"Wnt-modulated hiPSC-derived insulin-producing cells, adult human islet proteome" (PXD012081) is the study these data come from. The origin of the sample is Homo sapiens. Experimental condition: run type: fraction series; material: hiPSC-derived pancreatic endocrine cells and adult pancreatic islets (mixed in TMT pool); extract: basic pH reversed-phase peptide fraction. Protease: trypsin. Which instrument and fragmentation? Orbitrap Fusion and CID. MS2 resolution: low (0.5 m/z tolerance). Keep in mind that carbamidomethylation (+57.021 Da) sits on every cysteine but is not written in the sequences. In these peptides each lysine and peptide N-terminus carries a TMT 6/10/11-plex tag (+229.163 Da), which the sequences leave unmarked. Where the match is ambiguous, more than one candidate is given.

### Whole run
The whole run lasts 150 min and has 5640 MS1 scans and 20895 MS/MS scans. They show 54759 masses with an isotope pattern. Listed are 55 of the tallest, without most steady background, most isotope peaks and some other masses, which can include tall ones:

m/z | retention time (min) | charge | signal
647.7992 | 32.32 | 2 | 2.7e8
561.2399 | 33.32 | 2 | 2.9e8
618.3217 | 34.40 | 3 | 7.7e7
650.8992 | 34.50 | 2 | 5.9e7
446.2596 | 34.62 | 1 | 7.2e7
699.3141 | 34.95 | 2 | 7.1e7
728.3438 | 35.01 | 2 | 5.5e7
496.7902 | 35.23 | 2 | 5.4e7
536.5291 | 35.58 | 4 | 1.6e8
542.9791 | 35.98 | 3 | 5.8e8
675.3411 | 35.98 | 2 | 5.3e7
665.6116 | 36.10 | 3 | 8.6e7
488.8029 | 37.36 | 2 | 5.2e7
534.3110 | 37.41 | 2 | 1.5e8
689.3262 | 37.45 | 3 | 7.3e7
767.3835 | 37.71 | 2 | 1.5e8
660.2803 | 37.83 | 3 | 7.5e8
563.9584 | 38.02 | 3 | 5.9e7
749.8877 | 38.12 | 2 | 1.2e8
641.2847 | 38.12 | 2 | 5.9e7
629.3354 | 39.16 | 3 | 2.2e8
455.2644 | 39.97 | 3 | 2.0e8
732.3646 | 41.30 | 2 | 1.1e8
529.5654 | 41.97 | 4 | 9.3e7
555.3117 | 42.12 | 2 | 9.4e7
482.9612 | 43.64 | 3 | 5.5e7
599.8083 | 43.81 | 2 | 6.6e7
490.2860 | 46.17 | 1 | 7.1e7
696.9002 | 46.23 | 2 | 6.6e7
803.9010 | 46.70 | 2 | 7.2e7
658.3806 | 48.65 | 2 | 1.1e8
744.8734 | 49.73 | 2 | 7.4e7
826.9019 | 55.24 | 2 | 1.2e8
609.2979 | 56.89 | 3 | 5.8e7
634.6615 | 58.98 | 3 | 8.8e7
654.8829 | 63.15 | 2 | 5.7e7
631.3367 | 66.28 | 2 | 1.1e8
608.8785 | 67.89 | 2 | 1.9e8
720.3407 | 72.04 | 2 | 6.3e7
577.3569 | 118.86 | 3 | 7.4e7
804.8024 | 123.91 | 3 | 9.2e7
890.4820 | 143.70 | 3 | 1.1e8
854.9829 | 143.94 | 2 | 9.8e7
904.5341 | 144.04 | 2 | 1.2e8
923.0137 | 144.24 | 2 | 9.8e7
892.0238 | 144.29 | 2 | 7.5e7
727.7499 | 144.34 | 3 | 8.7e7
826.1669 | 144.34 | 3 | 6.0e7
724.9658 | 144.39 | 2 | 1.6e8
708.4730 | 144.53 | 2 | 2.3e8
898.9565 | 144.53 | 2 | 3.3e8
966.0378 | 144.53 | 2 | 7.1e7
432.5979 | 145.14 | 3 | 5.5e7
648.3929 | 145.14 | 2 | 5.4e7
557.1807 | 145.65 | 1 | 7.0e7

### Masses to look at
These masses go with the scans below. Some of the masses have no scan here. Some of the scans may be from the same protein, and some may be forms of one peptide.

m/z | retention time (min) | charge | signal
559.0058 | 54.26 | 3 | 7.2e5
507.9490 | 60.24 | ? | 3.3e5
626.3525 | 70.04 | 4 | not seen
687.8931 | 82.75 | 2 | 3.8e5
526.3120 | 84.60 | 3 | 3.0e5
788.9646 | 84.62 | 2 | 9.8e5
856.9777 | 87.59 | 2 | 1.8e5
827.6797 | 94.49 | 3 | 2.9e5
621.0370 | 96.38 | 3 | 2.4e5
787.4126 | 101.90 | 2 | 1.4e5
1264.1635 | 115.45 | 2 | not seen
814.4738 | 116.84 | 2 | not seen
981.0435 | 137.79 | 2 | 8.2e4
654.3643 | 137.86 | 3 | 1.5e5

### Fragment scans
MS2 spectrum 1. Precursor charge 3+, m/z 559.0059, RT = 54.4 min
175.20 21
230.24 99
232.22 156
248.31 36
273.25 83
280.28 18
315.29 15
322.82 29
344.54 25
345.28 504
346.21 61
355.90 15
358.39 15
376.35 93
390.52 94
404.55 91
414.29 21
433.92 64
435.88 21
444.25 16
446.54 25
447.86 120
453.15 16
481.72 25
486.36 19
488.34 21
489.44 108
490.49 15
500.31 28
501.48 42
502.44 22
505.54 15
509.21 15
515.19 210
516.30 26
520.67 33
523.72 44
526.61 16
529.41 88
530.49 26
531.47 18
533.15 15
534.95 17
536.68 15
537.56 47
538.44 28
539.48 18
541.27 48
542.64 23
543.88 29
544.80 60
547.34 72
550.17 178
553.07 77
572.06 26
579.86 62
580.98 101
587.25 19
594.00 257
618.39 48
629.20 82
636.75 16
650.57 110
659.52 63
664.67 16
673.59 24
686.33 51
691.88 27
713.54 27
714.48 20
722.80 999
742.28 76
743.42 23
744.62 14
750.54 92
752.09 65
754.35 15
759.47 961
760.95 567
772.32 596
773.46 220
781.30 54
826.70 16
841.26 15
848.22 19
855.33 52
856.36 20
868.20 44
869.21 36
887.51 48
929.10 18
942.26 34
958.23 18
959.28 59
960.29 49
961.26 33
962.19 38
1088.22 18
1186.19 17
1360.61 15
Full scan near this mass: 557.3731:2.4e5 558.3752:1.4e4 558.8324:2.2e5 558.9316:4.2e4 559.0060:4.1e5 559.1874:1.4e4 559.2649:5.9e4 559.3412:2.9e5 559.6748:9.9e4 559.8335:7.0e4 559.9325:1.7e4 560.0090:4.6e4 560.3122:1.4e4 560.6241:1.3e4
Peak labels: 376.35 -> y1 +K, 489.44 -> y2 +L, 618.39 -> y3 +E, 544.80 -> y7++, 322.82 -> b2++ +KG, 404.55 -> b3++ +Y, 447.86 -> b4++ +S, 529.41 -> b5++ +Y, 594.00 -> b6++ +E, 650.57 -> b7++ +L, 490.49 -> y2 iso1
Proposed peptide: KGYSYELK, very likely, 90%
Source protein: Guanine nucleotide exchange factor VAV2 (VAV2, P52735)

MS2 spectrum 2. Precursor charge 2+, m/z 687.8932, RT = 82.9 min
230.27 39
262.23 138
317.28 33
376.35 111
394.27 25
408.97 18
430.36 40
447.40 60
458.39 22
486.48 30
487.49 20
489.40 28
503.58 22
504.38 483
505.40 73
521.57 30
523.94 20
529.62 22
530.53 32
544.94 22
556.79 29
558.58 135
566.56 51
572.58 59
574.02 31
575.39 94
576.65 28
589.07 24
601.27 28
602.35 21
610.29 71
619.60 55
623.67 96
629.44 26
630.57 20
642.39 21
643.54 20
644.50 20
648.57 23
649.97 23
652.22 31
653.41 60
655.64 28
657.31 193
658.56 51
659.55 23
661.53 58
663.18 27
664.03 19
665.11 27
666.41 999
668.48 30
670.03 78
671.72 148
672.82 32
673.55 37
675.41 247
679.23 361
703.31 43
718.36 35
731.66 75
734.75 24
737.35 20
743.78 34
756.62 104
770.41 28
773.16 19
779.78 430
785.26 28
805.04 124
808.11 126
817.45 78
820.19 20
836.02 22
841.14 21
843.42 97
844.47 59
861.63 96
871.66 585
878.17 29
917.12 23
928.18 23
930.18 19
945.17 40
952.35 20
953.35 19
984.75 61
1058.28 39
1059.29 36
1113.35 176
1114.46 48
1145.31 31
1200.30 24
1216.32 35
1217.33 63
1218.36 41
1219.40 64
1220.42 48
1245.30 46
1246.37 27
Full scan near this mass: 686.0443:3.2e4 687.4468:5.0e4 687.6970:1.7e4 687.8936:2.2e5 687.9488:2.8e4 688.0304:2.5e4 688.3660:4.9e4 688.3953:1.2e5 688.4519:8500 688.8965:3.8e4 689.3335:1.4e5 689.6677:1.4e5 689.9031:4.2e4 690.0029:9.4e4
Peak labels: 262.23 -> y2 +SR, 504.38 -> y4 +LE, 718.36 -> y6 +VD, 817.45 -> y7 +V, 317.28 -> b1 +S, 430.36 -> b2 +L, 558.58 -> b3 +Q, 657.31 -> b4 +V, 756.62 -> b5 +V, 871.66 -> b6 +D, 984.75 -> b7 +L, 530.53 -> a3, 629.44 -> a4, 679.23 -> parent-H2O++, 505.40 -> y4 iso1
Proposed peptide: SLQVVDLESR, near certain, 99%
Source protein: Integrator complex assembly factor WDR73 (WDR73, Q6P4I2)

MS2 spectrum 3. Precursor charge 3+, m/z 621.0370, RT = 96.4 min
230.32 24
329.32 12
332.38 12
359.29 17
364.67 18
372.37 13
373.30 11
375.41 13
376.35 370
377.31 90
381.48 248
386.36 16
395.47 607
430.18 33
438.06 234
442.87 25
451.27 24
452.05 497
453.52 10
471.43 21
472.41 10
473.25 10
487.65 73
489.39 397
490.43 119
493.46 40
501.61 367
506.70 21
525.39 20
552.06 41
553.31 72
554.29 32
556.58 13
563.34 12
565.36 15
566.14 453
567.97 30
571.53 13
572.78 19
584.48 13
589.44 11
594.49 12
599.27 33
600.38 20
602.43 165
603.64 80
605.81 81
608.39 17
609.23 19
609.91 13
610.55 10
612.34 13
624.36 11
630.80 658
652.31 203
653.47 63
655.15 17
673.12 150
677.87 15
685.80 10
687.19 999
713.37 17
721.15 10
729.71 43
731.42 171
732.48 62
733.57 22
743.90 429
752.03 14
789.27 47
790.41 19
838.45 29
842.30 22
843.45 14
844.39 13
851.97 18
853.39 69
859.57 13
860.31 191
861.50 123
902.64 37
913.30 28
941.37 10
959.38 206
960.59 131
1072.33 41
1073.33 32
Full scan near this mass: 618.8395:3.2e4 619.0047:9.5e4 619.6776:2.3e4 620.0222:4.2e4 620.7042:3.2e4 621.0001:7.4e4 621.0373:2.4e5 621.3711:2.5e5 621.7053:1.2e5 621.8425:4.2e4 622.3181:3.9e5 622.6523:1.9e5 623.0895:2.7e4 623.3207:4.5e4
Peak labels: 376.35 -> y1 +K, 489.39 -> y2 +L, 602.43 -> y3 +L, 731.42 -> y4 +E, 860.31 -> y5 +E, 959.38 -> y6 +V, 605.81 -> y8++ +HI, 553.31 -> b3 +EGH, 652.31 -> b4 +V, 789.27 -> b5 +H, 395.47 -> b5++, 902.64 -> b6 +I, 452.05 -> b6++, 501.61 -> b7++ +V, 566.14 -> b8++ +E, 630.80 -> b9++ +E, 687.19 -> b10++ +L, 743.90 -> b11++ +L, 442.87 -> b6-H2O++, 525.39 -> a3, 377.31 -> y1 iso1, 490.43 -> y2 iso1, 554.29 -> b3 iso1, 653.47 -> b4 iso1, 732.48 -> y4 iso1, 790.41 -> b5 iso1, 861.50 -> y5 iso1
Proposed peptide: EGHVHIVEELLK, near certain, 99%
Source protein: Kinase D-interacting substrate of 220 kDa (KIDINS220, Q9ULH0)

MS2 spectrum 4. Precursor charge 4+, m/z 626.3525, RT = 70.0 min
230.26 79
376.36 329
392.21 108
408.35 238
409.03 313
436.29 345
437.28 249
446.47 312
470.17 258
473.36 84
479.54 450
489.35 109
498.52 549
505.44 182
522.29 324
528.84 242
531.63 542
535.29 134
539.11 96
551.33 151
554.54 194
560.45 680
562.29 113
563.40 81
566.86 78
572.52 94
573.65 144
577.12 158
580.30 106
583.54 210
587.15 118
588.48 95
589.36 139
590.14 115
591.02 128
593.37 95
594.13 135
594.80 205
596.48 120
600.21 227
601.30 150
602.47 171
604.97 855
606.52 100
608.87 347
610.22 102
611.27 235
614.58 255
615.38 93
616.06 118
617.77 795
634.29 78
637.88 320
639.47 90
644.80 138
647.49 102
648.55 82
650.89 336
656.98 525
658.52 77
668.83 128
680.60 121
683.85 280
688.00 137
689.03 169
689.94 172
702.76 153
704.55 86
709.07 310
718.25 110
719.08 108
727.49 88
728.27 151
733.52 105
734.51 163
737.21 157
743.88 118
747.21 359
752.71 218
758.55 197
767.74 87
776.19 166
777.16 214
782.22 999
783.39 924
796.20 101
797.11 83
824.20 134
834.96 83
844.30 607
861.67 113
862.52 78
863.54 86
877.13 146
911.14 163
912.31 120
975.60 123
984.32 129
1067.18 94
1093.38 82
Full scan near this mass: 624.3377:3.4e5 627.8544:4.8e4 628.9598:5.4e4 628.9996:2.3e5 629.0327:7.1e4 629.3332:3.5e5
Peak labels: 436.29 -> y4, 535.29 -> y5 +V, 737.21 -> y7 +DS, 844.30 -> y14++, 409.03 -> b3++ +NKD, 747.21 -> b7++, 531.63 -> b8+++ +V, 560.45 -> b9+++ +S, 709.07 -> b14+++
Proposed peptide: NKDKYVGVSSDSVGGFR, near certain, 98%
Source protein: Clathrin interactor 1 (CLINT1, Q14677)

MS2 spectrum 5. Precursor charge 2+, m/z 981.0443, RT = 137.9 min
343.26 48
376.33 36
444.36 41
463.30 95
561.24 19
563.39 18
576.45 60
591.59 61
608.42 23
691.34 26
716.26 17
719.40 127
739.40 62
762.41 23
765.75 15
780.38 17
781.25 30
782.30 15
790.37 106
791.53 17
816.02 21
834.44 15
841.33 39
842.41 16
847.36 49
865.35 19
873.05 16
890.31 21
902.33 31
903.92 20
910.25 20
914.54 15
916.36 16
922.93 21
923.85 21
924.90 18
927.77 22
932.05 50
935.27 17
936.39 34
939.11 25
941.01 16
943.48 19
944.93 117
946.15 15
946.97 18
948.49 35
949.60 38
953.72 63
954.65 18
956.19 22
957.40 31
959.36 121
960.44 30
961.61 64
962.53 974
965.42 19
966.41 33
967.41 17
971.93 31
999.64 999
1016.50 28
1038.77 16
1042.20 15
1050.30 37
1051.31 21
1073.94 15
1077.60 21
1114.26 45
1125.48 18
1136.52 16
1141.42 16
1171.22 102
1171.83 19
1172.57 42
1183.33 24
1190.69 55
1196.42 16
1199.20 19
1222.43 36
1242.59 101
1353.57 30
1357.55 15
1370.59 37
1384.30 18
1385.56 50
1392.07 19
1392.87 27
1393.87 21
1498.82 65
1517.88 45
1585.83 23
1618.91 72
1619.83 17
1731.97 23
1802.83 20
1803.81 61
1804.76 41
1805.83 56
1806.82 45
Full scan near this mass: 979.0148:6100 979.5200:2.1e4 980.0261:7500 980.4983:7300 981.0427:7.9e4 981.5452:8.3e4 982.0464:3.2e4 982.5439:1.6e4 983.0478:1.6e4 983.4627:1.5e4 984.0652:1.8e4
Peak labels: 376.33 -> y1 +K, 463.30 -> y2 +S, 576.45 -> y3 +I, 739.40 -> y4 +Y, 902.33 -> y5 +Y, 999.64 -> y6 +P, 1242.59 -> y9 +AGD, 1370.59 -> y10 +Q, 1517.88 -> y11 +F, 1618.91 -> y12 +T, 343.26 -> b1 +L, 444.36 -> b2 +T, 719.40 -> b4 +FQ, 790.37 -> b5 +A, 847.36 -> b6 +G, 962.53 -> b7 +D, 1222.43 -> b9 +PY, 1385.56 -> b10 +Y, 1498.82 -> b11 +I, 1585.83 -> b12 +S, 691.34 -> a4, 762.41 -> a5, 791.53 -> b5 iso1, 1619.83 -> y12 iso1
Proposed peptide: LTFQAGDPYYISK, near certain, 99%
Source protein: DNA (cytosine-5)-methyltransferase 3A (DNMT3A, Q9Y6K1)

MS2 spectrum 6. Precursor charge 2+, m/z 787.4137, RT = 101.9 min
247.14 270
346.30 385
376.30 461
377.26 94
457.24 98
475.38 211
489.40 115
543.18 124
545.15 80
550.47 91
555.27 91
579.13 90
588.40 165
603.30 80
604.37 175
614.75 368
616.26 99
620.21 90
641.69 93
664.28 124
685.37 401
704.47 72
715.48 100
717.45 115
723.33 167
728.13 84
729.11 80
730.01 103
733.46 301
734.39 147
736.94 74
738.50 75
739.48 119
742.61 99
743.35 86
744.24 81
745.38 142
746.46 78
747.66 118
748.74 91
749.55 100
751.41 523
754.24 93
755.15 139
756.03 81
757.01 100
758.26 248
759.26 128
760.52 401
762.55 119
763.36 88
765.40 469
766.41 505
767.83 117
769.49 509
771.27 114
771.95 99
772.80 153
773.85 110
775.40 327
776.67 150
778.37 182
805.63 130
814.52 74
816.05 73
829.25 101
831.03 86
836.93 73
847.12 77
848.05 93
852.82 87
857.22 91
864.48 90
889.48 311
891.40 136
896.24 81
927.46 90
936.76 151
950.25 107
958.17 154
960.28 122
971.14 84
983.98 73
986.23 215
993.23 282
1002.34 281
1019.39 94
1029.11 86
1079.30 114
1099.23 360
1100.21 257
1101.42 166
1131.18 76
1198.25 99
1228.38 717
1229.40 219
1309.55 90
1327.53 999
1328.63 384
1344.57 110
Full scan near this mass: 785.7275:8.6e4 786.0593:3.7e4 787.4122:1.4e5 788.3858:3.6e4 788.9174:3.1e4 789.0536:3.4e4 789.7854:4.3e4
Peak labels: none made
Proposed peptide: not identified

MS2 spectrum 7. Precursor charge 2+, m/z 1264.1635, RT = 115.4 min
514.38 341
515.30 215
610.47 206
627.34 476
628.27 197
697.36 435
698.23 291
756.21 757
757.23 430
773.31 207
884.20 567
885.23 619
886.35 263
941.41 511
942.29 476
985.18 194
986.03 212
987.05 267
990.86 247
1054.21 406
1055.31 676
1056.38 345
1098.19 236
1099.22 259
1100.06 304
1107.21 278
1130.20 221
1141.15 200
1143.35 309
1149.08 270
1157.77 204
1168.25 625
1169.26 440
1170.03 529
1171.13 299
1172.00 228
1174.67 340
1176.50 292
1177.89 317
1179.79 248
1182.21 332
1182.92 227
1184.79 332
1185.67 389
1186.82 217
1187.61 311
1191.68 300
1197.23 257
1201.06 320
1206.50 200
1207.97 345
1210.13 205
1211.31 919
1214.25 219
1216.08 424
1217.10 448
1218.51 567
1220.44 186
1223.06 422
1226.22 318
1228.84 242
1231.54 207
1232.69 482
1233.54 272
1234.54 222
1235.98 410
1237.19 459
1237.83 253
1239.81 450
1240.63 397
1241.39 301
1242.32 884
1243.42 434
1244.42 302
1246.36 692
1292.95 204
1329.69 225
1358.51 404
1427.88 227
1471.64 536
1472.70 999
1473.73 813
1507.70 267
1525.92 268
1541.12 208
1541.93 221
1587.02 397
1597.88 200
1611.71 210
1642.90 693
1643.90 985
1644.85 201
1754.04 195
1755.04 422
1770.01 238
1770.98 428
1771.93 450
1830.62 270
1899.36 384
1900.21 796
Peak labels: 610.47 -> y3 +YAK, 697.36 -> y4 +S, 985.18 -> y6 +CQ, 1471.64 -> y10, 885.23 -> y13++ +QGI, 514.38 -> b2 +HF, 627.34 -> b3 +I, 756.21 -> b4 +E, 884.20 -> b5 +Q, 941.41 -> b6 +G, 628.27 -> b3 iso1, 757.23 -> b4 iso1
Proposed peptide: HFIEQGINVCLCQSYAK selected as M+2, very likely, 85%; else HFIEQGINVCLCQ[+0.9840]SYAK selected as M+1, long shot, 5%
Source protein: Aspartate aminotransferase, mitochondrial (GOT2, P00505)

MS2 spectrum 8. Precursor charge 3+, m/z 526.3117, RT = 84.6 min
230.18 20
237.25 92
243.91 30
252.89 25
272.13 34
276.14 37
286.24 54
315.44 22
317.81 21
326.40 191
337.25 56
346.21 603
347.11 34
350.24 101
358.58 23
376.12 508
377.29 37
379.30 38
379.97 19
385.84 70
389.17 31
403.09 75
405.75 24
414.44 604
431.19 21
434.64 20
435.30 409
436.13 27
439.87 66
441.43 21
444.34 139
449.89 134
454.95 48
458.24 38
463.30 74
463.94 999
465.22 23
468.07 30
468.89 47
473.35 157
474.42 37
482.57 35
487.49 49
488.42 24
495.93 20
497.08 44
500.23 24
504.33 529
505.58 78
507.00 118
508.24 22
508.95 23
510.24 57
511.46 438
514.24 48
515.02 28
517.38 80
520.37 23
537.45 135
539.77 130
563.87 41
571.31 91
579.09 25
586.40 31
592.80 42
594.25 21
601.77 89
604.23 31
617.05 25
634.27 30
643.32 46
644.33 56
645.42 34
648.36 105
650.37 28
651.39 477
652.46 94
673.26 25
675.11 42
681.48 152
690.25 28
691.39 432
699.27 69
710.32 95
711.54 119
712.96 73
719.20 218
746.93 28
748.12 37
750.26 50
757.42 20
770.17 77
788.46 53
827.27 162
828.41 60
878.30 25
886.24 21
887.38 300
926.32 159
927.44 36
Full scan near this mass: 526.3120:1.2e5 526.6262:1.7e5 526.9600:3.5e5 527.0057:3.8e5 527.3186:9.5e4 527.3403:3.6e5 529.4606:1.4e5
Peak labels: 376.12 -> y1 +K, 504.33 -> y2 +Q, 651.39 -> y3 +F, 326.40 -> y3++, 750.26 -> y4 +V, 458.24 -> b2 +NN, 571.31 -> b3 +I, 699.27 -> b4 +Q, 350.24 -> b4++, 827.27 -> b5 +Q, 414.44 -> b5++, 926.32 -> b6 +V, 463.94 -> b6++, 537.45 -> b7++ +F, 601.77 -> b8++ +Q, 377.29 -> y1 iso1, 652.46 -> y3 iso1, 828.41 -> b5 iso1, 927.44 -> b6 iso1
Proposed peptide: NNIQQVFQK, near certain, 99%
Source protein: Conserved oligomeric Golgi complex subunit 3 (COG3, Q96JB2)

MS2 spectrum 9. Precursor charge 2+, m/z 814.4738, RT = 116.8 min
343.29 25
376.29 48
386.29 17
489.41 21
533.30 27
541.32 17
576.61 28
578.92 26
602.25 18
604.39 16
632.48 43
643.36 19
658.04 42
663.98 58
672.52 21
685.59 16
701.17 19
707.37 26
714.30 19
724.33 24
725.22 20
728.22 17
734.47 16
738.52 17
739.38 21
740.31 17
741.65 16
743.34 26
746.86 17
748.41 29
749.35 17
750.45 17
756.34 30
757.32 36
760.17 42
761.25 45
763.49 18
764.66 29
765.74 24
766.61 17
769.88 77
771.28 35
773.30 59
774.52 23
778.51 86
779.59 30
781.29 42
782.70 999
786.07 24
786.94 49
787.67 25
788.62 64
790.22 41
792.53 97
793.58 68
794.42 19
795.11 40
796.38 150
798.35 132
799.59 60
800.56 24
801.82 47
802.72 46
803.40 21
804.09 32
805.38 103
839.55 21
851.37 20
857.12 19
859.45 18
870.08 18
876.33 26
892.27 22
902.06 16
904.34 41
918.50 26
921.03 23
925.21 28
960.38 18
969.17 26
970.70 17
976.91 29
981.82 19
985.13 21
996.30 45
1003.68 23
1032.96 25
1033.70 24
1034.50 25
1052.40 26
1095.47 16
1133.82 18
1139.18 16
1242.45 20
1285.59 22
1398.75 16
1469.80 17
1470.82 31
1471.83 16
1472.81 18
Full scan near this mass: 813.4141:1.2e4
Peak labels: 376.29 -> y1 +K, 489.41 -> y2 +L, 1242.45 -> y9, 533.30 -> b3 +GVF, 632.48 -> b4 +V, 1052.40 -> b8, 851.37 -> y5-NH3, 1034.50 -> b8-H2O, 805.38 -> parent-H2O++
Proposed peptide: GVFVAGYESLK, very likely, 90%
Source protein: Integrator complex assembly factor WDR73 (WDR73, Q6P4I2)

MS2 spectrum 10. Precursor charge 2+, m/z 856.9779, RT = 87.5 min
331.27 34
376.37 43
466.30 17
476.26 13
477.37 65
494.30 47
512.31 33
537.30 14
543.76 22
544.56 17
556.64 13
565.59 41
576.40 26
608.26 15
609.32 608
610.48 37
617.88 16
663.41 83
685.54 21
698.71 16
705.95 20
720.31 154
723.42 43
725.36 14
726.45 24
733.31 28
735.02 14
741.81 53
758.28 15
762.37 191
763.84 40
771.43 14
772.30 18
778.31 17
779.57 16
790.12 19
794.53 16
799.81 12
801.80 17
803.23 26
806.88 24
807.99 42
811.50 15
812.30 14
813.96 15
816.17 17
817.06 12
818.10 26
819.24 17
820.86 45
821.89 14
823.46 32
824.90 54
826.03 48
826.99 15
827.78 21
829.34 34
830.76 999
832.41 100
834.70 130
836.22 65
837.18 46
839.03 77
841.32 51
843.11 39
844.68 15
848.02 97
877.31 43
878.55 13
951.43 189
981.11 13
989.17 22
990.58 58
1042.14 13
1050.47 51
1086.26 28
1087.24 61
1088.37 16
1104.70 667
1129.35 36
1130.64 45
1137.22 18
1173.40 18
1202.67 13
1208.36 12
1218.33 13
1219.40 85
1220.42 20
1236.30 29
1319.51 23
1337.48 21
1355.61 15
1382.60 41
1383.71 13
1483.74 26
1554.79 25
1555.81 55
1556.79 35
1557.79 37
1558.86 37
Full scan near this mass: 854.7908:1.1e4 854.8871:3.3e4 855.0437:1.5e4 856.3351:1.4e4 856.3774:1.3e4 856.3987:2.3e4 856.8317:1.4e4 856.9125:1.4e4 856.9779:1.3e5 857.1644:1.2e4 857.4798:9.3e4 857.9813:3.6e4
Peak labels: 376.37 -> y1 +K, 477.37 -> y2 +T, 576.40 -> y3 +V, 663.41 -> y4 +S, 762.37 -> y5 +V, 990.58 -> y7 +LD, 1104.70 -> y8 +N, 331.27 -> b1 +T, 494.30 -> b2 +Y, 609.32 -> b3 +N[+0.9840], 723.42 -> b4 +N, 951.43 -> b6 +LD, 1050.47 -> b7 +V, 848.02 -> parent-H2O++
Proposed peptide: TYN[+0.9840]NLDVSVTK, very likely, 90%; else TYNN[+0.9840]LDVSVTK, long shot, 10%
Source protein: 5'-AMP-activated protein kinase subunit gamma-1 (PRKAG1, P54619)

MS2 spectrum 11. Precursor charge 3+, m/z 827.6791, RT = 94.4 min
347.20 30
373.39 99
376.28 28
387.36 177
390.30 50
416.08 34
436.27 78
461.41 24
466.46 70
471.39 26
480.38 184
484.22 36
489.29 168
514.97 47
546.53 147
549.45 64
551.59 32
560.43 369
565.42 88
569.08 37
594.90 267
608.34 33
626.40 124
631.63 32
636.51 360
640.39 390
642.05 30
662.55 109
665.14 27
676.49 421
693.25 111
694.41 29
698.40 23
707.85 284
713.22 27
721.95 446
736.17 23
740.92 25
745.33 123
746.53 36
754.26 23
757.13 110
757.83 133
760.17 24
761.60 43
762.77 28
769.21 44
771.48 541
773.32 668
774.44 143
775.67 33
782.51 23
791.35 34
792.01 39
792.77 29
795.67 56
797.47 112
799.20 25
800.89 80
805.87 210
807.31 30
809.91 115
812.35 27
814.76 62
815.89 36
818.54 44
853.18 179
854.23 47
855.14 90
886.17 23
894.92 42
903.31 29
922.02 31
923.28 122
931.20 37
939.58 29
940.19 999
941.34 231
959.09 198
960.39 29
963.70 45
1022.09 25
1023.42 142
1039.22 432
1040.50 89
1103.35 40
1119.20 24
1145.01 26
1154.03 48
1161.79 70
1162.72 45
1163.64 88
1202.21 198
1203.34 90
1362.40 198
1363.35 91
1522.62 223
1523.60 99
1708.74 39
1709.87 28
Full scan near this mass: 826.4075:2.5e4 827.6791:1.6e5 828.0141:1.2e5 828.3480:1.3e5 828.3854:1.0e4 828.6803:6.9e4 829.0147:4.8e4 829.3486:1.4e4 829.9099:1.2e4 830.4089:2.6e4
Peak labels: 436.27 -> y3 +CTR, 693.25 -> y5 +QE, 853.18 -> y6 +C, 940.19 -> y7 +S, 1039.22 -> y8 +V, 1202.21 -> y9 +Y, 1362.40 -> y10 +C, 1522.62 -> y11 +C, 761.60 -> y11++, 855.14 -> y12++ +W, 489.29 -> b2 +CV, 636.51 -> b3 +F, 773.32 -> b4 +H, 387.36 -> b4++, 480.38 -> b5++ +W, 560.43 -> b6++ +C, 640.39 -> b7++ +C, 721.95 -> b8++ +Y, 771.48 -> b9++ +V, 814.76 -> b10++ +S, 894.92 -> b11++ +C, 959.09 -> b12++ +Q, 1023.42 -> b13++ +E, 1103.35 -> b14++ +C, 1154.03 -> b15++ +T, 805.87 -> b10-H2O++, 608.34 -> a3, 745.33 -> a4, 923.28 -> y13++ or y7-NH3, 694.41 -> y5 iso1, 774.44 -> b4 iso1, 854.23 -> y6 iso1, 1203.34 -> y9 iso1, 1363.35 -> y10 iso1, 1523.60 -> y11 iso1
Proposed peptide: CVFHWCCYVSCQECTR, near certain, 99%
Source protein: Protein Wnt-3a (WNT3A, P56704)

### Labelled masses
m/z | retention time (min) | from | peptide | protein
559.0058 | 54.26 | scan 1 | KGYSYELK | VAV2
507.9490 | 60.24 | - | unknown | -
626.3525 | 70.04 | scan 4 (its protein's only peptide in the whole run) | NKDKYVGVSSDSVGGFR | CLINT1 (rests on one peptide)
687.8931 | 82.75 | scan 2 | SLQVVDLESR | WDR73
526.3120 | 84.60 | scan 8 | NNIQQVFQK | COG3
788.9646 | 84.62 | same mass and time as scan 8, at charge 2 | NNIQQVFQK | COG3
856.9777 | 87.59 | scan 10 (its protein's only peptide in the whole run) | TYN[+0.9840]NLDVSVTK (site uncertain) | PRKAG1 (rests on one peptide)
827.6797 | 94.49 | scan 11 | CVFHWCCYVSCQECTR | WNT3A
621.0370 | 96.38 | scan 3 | EGHVHIVEELLK | KIDINS220
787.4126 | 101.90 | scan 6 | unknown | -
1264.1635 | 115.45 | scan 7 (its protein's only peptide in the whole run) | HFIEQGINVCLCQSYAK selected as M+2 | GOT2 (rests on one peptide)
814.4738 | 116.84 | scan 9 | GVFVAGYESLK | WDR73
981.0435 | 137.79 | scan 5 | LTFQAGDPYYISK | DNMT3A
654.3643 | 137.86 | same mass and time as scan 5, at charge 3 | LTFQAGDPYYISK | DNMT3A

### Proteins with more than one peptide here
- Scans 2 and 9: 2 peptides of Integrator complex assembly factor WDR73 (WDR73, Q6P4I2). These scans cover residues 37-47 and 157-166 of its 378 residues.